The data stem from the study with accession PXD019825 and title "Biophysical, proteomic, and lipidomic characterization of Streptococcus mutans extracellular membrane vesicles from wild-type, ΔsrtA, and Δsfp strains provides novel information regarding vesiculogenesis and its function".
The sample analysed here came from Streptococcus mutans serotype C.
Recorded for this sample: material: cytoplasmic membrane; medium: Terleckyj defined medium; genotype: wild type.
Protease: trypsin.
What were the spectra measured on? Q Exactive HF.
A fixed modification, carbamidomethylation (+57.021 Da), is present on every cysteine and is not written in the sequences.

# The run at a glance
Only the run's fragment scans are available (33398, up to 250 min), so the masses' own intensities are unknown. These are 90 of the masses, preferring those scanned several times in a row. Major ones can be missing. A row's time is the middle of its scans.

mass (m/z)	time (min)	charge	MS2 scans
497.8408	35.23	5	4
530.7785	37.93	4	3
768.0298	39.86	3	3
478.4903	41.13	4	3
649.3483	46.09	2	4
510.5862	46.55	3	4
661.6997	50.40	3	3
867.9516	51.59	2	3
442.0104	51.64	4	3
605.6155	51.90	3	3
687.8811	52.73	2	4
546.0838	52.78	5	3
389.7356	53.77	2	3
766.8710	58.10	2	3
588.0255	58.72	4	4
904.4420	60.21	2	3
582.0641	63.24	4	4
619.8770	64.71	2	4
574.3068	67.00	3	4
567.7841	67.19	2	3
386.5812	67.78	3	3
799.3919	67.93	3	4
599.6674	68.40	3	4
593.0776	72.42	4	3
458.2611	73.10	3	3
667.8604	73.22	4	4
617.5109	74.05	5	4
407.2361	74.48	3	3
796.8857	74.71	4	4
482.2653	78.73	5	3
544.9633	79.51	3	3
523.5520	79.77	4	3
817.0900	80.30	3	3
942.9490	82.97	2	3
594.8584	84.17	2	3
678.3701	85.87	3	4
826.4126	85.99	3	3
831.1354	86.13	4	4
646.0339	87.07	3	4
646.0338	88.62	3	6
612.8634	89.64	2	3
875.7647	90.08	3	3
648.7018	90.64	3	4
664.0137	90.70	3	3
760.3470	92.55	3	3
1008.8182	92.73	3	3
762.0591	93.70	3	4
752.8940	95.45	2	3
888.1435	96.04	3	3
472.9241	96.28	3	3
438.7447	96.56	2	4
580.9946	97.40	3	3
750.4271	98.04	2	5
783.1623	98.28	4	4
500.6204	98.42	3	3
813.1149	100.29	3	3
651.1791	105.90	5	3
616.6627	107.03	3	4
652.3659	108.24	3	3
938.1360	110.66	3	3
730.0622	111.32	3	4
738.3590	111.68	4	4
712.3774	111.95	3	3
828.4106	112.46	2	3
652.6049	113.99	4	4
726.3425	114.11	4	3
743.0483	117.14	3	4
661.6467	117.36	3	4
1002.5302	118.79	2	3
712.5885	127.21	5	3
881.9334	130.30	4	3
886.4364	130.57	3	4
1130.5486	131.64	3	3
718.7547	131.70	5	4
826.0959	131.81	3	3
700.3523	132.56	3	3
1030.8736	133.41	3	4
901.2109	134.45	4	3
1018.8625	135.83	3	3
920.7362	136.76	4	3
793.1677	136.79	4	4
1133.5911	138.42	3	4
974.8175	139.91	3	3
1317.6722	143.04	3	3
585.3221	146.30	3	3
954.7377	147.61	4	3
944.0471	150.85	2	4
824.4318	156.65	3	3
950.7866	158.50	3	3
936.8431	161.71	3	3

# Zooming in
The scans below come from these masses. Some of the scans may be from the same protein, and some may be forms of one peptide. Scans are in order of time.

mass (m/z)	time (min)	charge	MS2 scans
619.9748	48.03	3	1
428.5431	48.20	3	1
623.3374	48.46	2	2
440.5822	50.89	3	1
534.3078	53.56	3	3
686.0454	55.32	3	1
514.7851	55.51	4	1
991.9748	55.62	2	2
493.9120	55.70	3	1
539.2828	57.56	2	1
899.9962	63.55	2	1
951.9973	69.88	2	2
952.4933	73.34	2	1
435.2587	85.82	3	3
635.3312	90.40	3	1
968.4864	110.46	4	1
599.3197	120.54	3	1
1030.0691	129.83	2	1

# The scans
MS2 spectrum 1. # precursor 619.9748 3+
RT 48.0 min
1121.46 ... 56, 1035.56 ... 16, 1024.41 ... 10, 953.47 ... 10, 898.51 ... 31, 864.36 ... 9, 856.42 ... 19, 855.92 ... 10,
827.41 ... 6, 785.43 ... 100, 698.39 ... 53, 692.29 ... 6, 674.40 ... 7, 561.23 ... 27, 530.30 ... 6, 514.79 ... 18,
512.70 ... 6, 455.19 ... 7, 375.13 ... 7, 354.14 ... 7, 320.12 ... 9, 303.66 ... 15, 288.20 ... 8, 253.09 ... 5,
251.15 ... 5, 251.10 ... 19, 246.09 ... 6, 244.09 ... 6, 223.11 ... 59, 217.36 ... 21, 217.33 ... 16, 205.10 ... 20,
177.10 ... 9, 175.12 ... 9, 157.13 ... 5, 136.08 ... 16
Rank 1: FGDSVTTDHISPAGNIAR (confident)
Source protein: Aconitate hydratase A (acn, Q59938)
Fragment ions:
- y1, 175.12
- a2, 177.10
- b2, 205.10
- int HI, 251.15
- int DH, 253.09
- b3, 320.12
- int TDH, 354.14
- int TTDH, 455.19
- y5, 530.30
- y7, 698.39
- y8, 785.43
- y16²⁺, 827.41
- y17²⁺, 855.92
- y17²⁺ M+1, 856.42
- y9, 898.51
- y10, 1035.56

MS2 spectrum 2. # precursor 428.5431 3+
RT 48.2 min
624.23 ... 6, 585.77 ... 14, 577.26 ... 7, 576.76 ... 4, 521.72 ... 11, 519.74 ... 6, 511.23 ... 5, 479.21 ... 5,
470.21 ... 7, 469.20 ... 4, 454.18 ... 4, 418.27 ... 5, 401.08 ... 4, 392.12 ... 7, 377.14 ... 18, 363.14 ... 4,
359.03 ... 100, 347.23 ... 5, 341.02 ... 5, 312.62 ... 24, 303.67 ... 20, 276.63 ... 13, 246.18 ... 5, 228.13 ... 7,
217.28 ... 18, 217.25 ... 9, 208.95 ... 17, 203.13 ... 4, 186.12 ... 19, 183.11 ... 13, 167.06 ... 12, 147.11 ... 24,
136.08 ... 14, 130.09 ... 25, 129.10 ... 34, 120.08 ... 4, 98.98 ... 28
Rank 1: LNVSGDELATVK with a calcium ion in place of two protons (+37.947 Da) (unlocalised) (probable)
Source protein: Lipoprotein (IGS65_008920, A0AAX1K2N1)
Fragment ions:
- y1-H2O, 129.10
- y1-NH3, 130.09
- y1, 147.11
- b2, 228.13
- y2, 246.18
- y3, 347.23
- y4, 418.27
- y9-H2O²⁺, 470.21
- y9²⁺, 479.21
- y10-H2O²⁺, 519.74
- y11-H2O²⁺, 576.76
- y11-NH3²⁺, 577.26
- y11²⁺, 585.77
- b6, 624.23

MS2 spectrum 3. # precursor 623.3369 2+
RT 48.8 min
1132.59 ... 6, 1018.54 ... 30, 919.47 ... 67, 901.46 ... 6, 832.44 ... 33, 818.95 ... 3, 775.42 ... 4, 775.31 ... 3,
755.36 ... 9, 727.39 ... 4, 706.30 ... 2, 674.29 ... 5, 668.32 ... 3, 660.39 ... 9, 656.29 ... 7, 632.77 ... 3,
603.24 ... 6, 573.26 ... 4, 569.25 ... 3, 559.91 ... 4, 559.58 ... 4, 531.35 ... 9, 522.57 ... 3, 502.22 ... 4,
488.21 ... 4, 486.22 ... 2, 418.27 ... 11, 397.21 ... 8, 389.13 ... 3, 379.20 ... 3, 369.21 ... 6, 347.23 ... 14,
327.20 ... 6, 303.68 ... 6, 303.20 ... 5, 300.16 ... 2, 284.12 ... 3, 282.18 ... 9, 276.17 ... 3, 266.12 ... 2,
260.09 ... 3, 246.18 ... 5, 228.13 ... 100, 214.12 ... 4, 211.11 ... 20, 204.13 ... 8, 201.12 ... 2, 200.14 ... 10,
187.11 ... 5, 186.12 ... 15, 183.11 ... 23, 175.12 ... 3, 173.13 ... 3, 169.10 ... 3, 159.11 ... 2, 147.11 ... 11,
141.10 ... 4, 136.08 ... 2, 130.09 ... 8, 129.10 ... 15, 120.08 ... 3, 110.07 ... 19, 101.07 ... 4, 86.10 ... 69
Against scan 2, the neutral mass is about 37.95 Da lighter. The peaks in common include that scan's b2, y1, y2, y3 and y4.
Rank 1: LNVSGDELATVK (confident)
Source protein: Lipoprotein (IGS65_008920, A0AAX1K2N1)
Fragment ions:
- imm(L/I), 86.10
- y1-H2O, 129.10
- y1-NH3, 130.09
- y1, 147.11
- int VS-CO, 159.11
- int VS-H2O, 169.10
- int TV-CO, 173.13
- int TV-H2O, 183.11
- int NV-CO, 186.12
- int VS, 187.11
- a2, 200.14
- int TV, 201.12
- b2-NH3, 211.11
- int NV, 214.12
- b2, 228.13
- y2, 246.18
- int SGD, 260.09
- b3, 327.20
- y3, 347.23
- int SGDE, 389.13
- b4-NH3, 397.21
- y4, 418.27
- y5, 531.35
- b6-NH3, 569.25
- y6, 660.39
- y7, 775.42
- y8, 832.44
- y9-H2O, 901.46
- y9, 919.47
- y10, 1018.54
- y11, 1132.59

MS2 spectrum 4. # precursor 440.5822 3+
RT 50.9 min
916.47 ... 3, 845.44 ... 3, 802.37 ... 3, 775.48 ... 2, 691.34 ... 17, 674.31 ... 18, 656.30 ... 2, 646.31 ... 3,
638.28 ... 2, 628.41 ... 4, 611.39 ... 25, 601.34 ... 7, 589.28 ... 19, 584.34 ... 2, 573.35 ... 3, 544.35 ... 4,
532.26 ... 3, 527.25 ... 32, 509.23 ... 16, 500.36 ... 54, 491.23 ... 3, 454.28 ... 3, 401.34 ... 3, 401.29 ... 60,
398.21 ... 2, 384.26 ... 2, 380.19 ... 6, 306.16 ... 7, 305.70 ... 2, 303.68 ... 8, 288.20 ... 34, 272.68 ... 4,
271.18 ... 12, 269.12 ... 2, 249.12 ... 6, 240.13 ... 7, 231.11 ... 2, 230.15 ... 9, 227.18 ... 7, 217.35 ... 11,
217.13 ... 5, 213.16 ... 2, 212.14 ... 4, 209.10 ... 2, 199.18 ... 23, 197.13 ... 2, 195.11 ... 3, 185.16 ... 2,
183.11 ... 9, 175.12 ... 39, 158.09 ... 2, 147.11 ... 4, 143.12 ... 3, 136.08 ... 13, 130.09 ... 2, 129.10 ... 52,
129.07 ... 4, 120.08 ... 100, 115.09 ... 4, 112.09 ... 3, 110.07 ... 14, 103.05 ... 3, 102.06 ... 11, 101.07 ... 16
Rank 1: EGTKEFQVLLR (confident)
Source protein: Aconitate hydratase A (acn, Q59938)
Fragment ions:
- imm(Q), 101.07
- a1, 102.06
- imm(R-NH3), 112.09
- imm(F), 120.08
- y1-NH3, 158.09
- y1, 175.12
- int VL-CO, 185.16
- int LL-CO, 199.18
- int TK-H2O, 212.14
- int VL, 213.16
- int LL, 227.18
- int TK, 230.15
- y2-NH3, 271.18
- y2, 288.20
- y3-NH3, 384.26
- b4-H2O, 398.21
- y3, 401.29
- y4, 500.36
- b5-H2O, 527.25
- y5-NH3, 611.39
- y5, 628.41
- b6-H2O, 674.31
- y6, 775.48
- b7-H2O, 802.37

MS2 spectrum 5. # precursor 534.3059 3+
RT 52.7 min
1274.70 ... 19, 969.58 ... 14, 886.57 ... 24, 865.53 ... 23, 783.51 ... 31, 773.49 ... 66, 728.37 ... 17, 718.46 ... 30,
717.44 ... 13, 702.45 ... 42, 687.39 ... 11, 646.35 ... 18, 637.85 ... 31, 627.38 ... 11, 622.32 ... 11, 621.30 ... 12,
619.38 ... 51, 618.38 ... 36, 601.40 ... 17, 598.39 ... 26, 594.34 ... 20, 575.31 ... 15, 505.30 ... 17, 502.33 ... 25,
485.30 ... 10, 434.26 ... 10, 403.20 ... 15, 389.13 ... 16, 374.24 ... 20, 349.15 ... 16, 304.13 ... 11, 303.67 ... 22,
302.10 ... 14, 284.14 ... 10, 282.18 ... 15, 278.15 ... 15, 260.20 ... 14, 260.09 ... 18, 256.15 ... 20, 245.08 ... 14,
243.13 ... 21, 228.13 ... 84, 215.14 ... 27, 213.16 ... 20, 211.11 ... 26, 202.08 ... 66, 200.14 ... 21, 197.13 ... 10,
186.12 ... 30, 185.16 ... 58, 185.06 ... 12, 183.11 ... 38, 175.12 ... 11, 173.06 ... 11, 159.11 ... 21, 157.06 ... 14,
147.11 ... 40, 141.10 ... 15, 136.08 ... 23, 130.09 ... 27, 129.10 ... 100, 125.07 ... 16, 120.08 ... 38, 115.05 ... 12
Relative to scan 3, the neutral mass is about 355.24 Da heavier. Shared peaks include scan 3's b2 and y1. Shifted by that mass: that scan's y3 to 702.45 (y6 here), y4 to 773.49 (y7 here), y5 to 886.57 (y8 here), y9 to 1274.70 (y12 here).
Rank 1: LNVSGDELATVKNIK (probable)
Source protein: Lipoprotein (IGS65_008920, A0AAX1K2N1)
Fragment ions:
- y1-H2O, 129.10
- y1-NH3, 130.09
- y1, 147.11
- a2, 200.14
- b2-NH3, 211.11
- b2, 228.13
- int SGD, 260.09
- y2, 260.20
- int GDE, 302.10
- y3, 374.24
- int SGDE, 389.13
- y4, 502.33
- y11²⁺, 594.34
- y5, 601.40
- y12²⁺, 637.85
- y13²⁺, 687.39
- y6, 702.45
- y7, 773.49
- y8, 886.57
- y12, 1274.70
Probably co-isolated: SNFVLASSLK, 2+, precursor 533.30. Ions: b2 202.08, b3 349.15, y4 434.26, y5 505.30, y6 618.38

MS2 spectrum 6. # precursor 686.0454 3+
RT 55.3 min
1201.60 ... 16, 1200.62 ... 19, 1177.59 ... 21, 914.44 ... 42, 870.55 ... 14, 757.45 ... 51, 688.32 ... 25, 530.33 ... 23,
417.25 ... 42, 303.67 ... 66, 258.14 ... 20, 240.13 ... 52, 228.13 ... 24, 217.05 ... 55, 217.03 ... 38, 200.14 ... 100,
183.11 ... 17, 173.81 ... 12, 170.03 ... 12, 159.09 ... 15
Rank 1: EKVNEGSKQWINIIAAQK (probable)
Source protein: Lipoprotein (IGS65_008920, A0AAX1K2N1)
Fragment ions:
- imm(W), 159.09
- b2-H2O, 240.13
- b2, 258.14
- y4, 417.25
- y5, 530.33
- y7, 757.45
- y8, 870.55

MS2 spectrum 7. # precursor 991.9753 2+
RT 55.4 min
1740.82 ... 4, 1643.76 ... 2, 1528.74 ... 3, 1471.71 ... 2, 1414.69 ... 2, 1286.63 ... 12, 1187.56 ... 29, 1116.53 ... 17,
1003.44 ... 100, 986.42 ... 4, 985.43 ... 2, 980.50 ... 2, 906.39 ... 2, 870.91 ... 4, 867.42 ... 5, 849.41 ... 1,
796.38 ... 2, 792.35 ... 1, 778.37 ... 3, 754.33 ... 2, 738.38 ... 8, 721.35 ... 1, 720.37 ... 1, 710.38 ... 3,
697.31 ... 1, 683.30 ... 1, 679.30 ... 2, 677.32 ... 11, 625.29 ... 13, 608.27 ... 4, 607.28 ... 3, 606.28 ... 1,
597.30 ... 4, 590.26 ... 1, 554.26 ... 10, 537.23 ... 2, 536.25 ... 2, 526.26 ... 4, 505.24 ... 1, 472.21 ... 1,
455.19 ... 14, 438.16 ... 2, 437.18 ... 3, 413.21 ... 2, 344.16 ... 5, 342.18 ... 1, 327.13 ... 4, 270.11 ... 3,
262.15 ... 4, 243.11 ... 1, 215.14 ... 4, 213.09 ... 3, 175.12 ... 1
Rank 1: EIPDGGQVAIPNDATNESR (confident)
Source protein: Lipoprotein (IGS65_008920, A0AAX1K2N1)
Fragment ions:
- y1, 175.12
- int PD, 213.09
- a2, 215.14
- int GGQ, 243.11
- y2, 262.15
- int PDG, 270.11
- int PND, 327.13
- int GGQV, 342.18
- int PDGGQ, 455.19
- y4, 505.24
- int PDGGQV, 554.26
- y5, 606.28
- y6, 677.32
- b7-H2O, 679.30
- b7, 697.31
- b8-H2O, 778.37
- y7, 792.35
- b8, 796.38
- b9-H2O, 849.41
- b9, 867.42
- y17²⁺, 870.91
- y8, 906.39
- b10, 980.50
- y9-H2O, 985.43
- y9-NH3, 986.42
- y9, 1003.44
- y10, 1116.53
- y11, 1187.56
- y12, 1286.63
- y13, 1414.69
- y14, 1471.71
- y15, 1528.74
- y16, 1643.76
- y17, 1740.82

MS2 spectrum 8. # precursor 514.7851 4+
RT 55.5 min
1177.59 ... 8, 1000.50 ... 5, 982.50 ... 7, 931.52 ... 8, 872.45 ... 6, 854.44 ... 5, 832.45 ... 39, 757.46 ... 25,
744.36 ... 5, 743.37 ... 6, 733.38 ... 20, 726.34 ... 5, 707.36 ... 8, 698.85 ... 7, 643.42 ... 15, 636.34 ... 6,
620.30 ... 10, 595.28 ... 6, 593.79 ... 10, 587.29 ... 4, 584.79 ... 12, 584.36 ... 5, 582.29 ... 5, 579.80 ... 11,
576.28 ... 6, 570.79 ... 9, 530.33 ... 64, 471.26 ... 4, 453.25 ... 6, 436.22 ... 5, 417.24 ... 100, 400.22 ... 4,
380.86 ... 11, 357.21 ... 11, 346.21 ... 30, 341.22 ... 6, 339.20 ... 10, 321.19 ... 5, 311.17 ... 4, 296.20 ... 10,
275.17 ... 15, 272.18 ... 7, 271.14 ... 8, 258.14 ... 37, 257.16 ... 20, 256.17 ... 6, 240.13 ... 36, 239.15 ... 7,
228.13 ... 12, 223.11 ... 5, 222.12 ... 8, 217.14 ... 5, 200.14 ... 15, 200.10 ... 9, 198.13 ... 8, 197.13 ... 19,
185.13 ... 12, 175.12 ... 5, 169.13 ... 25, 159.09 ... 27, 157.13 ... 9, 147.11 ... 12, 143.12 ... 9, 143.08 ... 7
Same neutral mass as scan 6, in a different charge state and at about the same time. The peaks in common include that scan's b2, y4, y5 and y7.
Rank 1: EKVNEGSKQWINIIAAQK (confident)
Source protein: Lipoprotein (IGS65_008920, A0AAX1K2N1)
Fragment ions:
- int AA, 143.08
- y1, 147.11
- int IA-CO, 157.13
- imm(W), 159.09
- int IA, 185.13
- int AQ, 200.10
- int IN-CO, 200.14
- int IN, 228.13
- b2-H2O, 240.13
- int IAA, 256.17
- y2-H2O, 257.16
- b2, 258.14
- int AAQ, 271.14
- y2, 275.17
- b3-H2O, 339.20
- int INI, 341.22
- y3, 346.21
- b3, 357.21
- y4-NH3, 400.22
- y4, 417.24
- b4-H2O, 453.25
- b4, 471.26
- y5, 530.33
- b5-H2O, 582.29
- b10-H2O²⁺, 584.79
- b10²⁺, 593.79
- y6, 643.42
- b12-NH3²⁺, 698.85
- b12²⁺, 707.36
- b7-H2O, 726.34
- b7, 744.36
- y7, 757.46
- b8-H2O, 854.44
- b8, 872.45
- b9-H2O, 982.50
- b9, 1000.50

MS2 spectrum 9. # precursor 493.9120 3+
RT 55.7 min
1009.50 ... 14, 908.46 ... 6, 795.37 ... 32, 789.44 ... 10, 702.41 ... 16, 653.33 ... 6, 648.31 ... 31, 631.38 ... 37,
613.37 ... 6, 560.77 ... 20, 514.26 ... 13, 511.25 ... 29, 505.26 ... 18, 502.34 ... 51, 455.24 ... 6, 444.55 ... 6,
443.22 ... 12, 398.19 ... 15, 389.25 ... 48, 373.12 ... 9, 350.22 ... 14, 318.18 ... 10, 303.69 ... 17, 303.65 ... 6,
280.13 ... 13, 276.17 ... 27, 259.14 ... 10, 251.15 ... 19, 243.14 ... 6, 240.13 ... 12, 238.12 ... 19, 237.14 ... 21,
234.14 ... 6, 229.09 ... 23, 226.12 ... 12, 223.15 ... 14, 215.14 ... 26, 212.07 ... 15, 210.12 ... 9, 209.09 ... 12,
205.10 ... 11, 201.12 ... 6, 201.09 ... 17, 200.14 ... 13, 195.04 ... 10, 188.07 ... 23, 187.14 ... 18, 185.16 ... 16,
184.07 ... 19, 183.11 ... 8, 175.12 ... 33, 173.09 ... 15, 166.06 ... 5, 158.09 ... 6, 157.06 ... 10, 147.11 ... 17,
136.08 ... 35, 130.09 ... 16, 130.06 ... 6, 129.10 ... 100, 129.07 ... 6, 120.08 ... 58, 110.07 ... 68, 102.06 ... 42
Rank 1: NNIETLFHYNSK (confident)
Source protein: Aconitate hydratase A (acn, Q59938)
Fragment ions:
- imm(E), 102.06
- imm(H), 110.07
- imm(F), 120.08
- y1-H2O, 129.10
- y1-NH3, 130.09
- imm(Y), 136.08
- y1, 147.11
- b2-NH3, 212.07
- b2, 229.09
- y2, 234.14
- y6²⁺, 398.19
- y8²⁺, 505.26
- y4, 511.25
- y9-H2O²⁺, 560.77
- y5, 648.31
- y6, 795.37
- y7, 908.46
- y8, 1009.50

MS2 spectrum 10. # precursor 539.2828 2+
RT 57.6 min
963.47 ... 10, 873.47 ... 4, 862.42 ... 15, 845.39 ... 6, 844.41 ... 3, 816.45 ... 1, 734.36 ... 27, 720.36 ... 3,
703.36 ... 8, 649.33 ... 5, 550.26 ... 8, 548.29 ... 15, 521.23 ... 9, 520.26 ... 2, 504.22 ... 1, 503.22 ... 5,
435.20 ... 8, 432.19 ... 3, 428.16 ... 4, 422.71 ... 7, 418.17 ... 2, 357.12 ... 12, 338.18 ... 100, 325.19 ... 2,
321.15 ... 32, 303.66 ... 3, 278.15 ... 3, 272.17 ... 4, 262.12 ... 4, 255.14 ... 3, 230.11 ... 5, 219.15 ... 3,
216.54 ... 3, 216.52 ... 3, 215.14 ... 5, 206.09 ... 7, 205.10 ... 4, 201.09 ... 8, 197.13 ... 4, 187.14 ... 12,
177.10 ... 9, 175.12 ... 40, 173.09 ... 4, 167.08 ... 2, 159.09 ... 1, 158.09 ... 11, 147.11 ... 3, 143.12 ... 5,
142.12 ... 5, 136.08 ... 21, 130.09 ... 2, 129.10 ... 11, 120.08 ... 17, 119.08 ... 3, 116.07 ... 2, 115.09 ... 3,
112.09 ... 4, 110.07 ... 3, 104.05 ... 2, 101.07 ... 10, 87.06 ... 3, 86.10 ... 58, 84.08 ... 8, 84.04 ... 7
Rank 1: ITQWLMER isolated at M+1 (probable)
Fragment ions:
- imm(E-H2O), 84.04
- imm(L/I), 86.10
- imm(Q), 101.07
- imm(M), 104.05
- imm(R-NH3), 112.09
- y1-NH3, 158.09
- imm(W), 159.09
- y1, 175.12
- a2, 187.14
- b2-H2O, 197.13
- b2, 215.14
- b3-H2O, 325.19
- y3-NH3, 418.17
- y6-H2O²⁺, 422.71
- y3, 435.20
- y4, 548.29
- y5, 734.36
- y6-H2O, 844.41
- y6-NH3, 845.39
- y6, 862.42
- y7, 963.47

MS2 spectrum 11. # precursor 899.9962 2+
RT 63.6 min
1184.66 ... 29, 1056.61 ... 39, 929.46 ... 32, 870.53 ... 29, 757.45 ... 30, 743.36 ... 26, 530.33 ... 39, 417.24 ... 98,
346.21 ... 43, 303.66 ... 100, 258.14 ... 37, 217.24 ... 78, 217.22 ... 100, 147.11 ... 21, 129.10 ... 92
Compared with scan 8, the neutral mass is about 257.13 Da lighter. The peaks in common include that scan's y1, y3, y4, y5 and y7. Shifted by that mass: scan 8's b9 to 743.36 (b7 here).
Rank 1: VNEGSKQWINIIAAQK (confident)
Source protein: Lipoprotein (IGS65_008920, A0AAX1K2N1)
Fragment ions:
- y1-H2O, 129.10
- y1, 147.11
- y2-NH3, 258.14
- y3, 346.21
- y4, 417.24
- y5, 530.33
- b7, 743.36
- y7, 757.45
- y8, 870.53
- b8, 929.46
- y9, 1056.61
- y10, 1184.66

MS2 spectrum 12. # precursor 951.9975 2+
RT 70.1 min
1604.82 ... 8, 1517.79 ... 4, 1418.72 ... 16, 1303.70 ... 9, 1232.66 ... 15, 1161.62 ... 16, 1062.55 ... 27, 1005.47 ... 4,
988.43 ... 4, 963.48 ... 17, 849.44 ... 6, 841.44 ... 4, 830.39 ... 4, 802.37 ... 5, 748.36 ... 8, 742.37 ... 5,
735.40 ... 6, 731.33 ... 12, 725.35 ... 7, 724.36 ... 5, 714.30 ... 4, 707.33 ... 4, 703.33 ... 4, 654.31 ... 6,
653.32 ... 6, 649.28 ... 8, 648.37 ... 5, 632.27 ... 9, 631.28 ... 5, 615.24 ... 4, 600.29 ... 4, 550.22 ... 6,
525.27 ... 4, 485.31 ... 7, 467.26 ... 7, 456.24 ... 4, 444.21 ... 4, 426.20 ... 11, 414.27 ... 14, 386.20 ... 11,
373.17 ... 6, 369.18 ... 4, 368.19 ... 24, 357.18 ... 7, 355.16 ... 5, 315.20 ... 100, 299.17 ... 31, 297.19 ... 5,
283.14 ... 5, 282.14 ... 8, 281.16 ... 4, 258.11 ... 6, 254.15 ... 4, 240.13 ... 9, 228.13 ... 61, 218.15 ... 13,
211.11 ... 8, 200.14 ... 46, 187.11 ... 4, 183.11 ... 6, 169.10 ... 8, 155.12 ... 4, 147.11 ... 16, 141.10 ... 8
Rank 1: NLASVDAAVVNNSYAVPAK (confident)
Source protein: Lipoprotein (IGS65_008920, A0AAX1K2N1)
Fragment ions:
- int PA-CO, 141.10
- y1, 147.11
- int PA, 169.10
- int SV, 187.11
- a2, 200.14
- b2-NH3, 211.11
- y2, 218.15
- b2, 228.13
- int DAA, 258.11
- b3-H2O, 281.16
- b3-NH3, 282.14
- y3-H2O, 297.19
- b3, 299.17
- y3, 315.20
- int VDAA, 357.18
- b4-H2O, 368.19
- int ASVD, 373.17
- b4, 386.20
- y4, 414.27
- b5-H2O, 467.26
- y5, 485.31
- b6, 600.29
- y6, 648.37
- b7-H2O, 653.32
- b8-H2O, 724.36
- y7, 735.40
- b8, 742.37
- b9, 841.44
- y8, 849.44
- y9, 963.48
- y10, 1062.55
- y11, 1161.62
- y12, 1232.66
- y13, 1303.70
- y14, 1418.72
- y15, 1517.79
- y16, 1604.82

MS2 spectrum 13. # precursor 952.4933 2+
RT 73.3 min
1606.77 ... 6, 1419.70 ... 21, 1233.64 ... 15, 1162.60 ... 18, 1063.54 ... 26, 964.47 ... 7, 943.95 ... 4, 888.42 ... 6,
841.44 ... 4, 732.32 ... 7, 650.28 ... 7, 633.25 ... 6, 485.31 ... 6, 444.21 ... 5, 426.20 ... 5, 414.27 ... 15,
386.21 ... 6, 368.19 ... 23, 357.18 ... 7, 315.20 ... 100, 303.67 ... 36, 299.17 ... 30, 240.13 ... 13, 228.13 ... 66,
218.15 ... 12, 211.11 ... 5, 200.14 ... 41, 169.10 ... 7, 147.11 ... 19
Rank 1: NLASVDAAVVNN[+0.9840]SYAVPAK (possible); or NLASVDAAVVN[+0.9840]NSYAVPAK (possible)
The fragments leave the site open.
Source protein: Lipoprotein (IGS65_008920, A0AAX1K2N1)
Fragment ions (best match):
- y1, 147.11
- int PA, 169.10
- a2, 200.14
- b2-NH3, 211.11
- y2, 218.15
- b2, 228.13
- b3, 299.17
- y3, 315.20
- int VDAA, 357.18
- b4-H2O, 368.19
- b4, 386.21
- y4, 414.27
- y5, 485.31
- b9, 841.44
- y9, 964.47
- y10, 1063.54
- y11, 1162.60
- y12, 1233.64

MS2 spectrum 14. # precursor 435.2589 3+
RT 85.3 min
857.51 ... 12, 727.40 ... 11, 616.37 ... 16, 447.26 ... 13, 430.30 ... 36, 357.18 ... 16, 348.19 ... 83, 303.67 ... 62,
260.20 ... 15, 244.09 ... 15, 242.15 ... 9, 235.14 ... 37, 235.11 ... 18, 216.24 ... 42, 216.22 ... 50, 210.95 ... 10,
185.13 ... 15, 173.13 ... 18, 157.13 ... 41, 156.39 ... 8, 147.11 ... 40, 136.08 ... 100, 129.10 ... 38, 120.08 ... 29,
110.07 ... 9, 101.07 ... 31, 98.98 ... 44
Rank 1: ALYVLQDAGLIK (confident)
Source protein: Lipoprotein (IGS65_008920, A0AAX1K2N1)
Fragment ions:
- imm(Q), 101.07
- y1-H2O, 129.10
- imm(Y), 136.08
- y1, 147.11
- a2, 157.13
- b2, 185.13
- int LQ, 242.15
- int QD, 244.09
- y2, 260.20
- b3, 348.19
- int LQD, 357.18
- y4, 430.30
- b4, 447.26
- y6, 616.37
- y7-NH3, 727.40
- y8, 857.51

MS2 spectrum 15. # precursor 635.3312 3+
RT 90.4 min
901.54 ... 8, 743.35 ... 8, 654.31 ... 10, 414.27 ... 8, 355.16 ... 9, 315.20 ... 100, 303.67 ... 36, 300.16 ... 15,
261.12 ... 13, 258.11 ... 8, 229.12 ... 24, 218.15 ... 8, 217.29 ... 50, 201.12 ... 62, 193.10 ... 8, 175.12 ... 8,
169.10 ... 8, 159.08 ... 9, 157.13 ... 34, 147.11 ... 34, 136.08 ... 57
Against scan 12, the neutral mass is about 0.99 Da heavier. Shared peaks include that scan's y1, y2, y3 and y4. Shifted by that mass: scan 12's b2 to 229.12, b3 to 300.16, b8 to 743.35.
Rank 1: N[+0.9840]LASVDAAVVNNSYAVPAK (probable)
Source protein: Lipoprotein (IGS65_008920, A0AAX1K2N1)
Fragment ions:
- imm(Y), 136.08
- y1, 147.11
- int AS, 159.08
- int PA, 169.10
- a2, 201.12
- y2, 218.15
- b2, 229.12
- int DAA, 258.11
- b3, 300.16
- y3, 315.20
- y4, 414.27
- b7-H2O, 654.31
- b8, 743.35

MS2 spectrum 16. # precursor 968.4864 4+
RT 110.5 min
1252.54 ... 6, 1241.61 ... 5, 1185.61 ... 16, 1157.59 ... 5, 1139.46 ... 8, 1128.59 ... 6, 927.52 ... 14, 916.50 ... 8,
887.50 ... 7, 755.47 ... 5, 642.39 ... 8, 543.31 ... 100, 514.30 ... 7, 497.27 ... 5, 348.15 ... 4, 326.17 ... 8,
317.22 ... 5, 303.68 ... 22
Rank 1: KSGLQPYLDKLGFNLVGYGCTTCIGNSGDLVPEVAK (probable)
Source protein: Aconitate hydratase A (acn, Q59938)
Fragment ions:
- y3, 317.22
- int VPE, 326.17
- b5-NH3, 497.27
- b5, 514.30
- y5, 543.31
- y6, 642.39
- y7, 755.47
- b8, 887.50
- y9, 927.52
- y11, 1128.59
- y12, 1185.61

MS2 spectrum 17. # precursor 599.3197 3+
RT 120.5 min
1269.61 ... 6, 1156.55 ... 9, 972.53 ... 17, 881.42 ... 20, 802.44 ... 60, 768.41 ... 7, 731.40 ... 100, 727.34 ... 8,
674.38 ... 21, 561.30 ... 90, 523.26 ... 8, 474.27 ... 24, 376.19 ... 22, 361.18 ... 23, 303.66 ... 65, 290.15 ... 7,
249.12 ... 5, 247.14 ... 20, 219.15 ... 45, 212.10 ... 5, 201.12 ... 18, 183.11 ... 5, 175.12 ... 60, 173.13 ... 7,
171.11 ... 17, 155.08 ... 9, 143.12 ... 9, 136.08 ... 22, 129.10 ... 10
Rank 1: FVEFFGPGLAGLSLADR (confident)
Source protein: Aconitate hydratase A (acn, Q59938)
Fragment ions:
- int GL-CO, 143.12
- int GP, 155.08
- int GL, 171.11
- int LS-CO, 173.13
- y1, 175.12
- int LS-H2O, 183.11
- int LS, 201.12
- int GPG, 212.10
- a2, 219.15
- b2, 247.14
- y2, 290.15
- y3, 361.18
- b3, 376.19
- y4, 474.27
- b4, 523.26
- y5, 561.30
- y6, 674.38
- b6, 727.34
- y7, 731.40
- y8, 802.44
- b8, 881.42

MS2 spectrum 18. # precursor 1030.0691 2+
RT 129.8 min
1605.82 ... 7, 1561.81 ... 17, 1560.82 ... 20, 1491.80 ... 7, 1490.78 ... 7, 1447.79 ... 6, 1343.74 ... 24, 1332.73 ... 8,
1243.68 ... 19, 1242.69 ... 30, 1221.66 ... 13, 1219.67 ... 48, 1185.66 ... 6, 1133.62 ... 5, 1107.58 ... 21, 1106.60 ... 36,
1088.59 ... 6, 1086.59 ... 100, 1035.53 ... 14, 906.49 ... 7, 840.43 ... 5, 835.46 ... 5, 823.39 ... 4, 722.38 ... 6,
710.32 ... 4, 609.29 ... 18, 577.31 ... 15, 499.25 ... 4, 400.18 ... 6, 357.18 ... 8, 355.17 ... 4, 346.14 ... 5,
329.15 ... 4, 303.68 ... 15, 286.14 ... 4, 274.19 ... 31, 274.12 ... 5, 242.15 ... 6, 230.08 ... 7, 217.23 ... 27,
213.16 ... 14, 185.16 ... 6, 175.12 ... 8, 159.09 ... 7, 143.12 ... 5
Rank 1: VILQDFTGVPVVVDLASMR (confident)
Source protein: Aconitate hydratase A (acn, Q59938)
Fragment ions:
- y1, 175.12
- a2, 185.16
- b2, 213.16
- int LQD, 357.18
- y5, 577.31
- y10, 1086.59
- y11, 1185.66
- y12, 1242.69
- y13, 1343.74
- y14, 1490.78
- y15, 1605.82

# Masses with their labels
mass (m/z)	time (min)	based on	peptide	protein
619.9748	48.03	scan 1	FGDSVTTDHISPAGNIAR	acn
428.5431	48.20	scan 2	LNVSGDELATVK + a calcium ion in place of two protons (+37.947 Da) (site open)	Lipoprotein (A0AAX1K2N1)
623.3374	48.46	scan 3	LNVSGDELATVK	Lipoprotein (A0AAX1K2N1)
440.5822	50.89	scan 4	EGTKEFQVLLR	acn
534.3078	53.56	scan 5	LNVSGDELATVKNIK	Lipoprotein (A0AAX1K2N1)
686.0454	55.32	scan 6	EKVNEGSKQWINIIAAQK	Lipoprotein (A0AAX1K2N1)
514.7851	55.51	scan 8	EKVNEGSKQWINIIAAQK	Lipoprotein (A0AAX1K2N1)
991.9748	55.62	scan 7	EIPDGGQVAIPNDATNESR	Lipoprotein (A0AAX1K2N1)
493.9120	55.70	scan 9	NNIETLFHYNSK	acn
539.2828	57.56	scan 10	ITQWLMER isolated at M+1	-
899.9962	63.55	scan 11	VNEGSKQWINIIAAQK	Lipoprotein (A0AAX1K2N1)
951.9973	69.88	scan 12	NLASVDAAVVNNSYAVPAK	Lipoprotein (A0AAX1K2N1)
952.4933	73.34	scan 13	NLASVDAAVVNN[+0.9840]SYAVPAK (site uncertain)	Lipoprotein (A0AAX1K2N1)
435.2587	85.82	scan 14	ALYVLQDAGLIK	Lipoprotein (A0AAX1K2N1)
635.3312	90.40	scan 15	N[+0.9840]LASVDAAVVNNSYAVPAK	Lipoprotein (A0AAX1K2N1)
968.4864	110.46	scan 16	KSGLQPYLDKLGFNLVGYGCTTCIGNSGDLVPEVAK	acn
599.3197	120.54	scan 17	FVEFFGPGLAGLSLADR	acn
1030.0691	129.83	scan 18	VILQDFTGVPVVVDLASMR	acn

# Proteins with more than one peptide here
- Scans 1, 4, 9, 16, 17 and 18: 6 peptides of Aconitate hydratase A (acn, Q59938). These scans cover residues 57-68, 81-99, 275-291, 480-515, 666-683 and 851-861 of its 888 residues.
- Scans 2, 3, 5, 6, 7, 8, 11, 12, 13, 14 and 15: 7 peptides of Lipoprotein (IGS65_008920, A0AAX1K2N1). These scans cover residues 132-177, 196-214 and 224-241 of its 280 residues.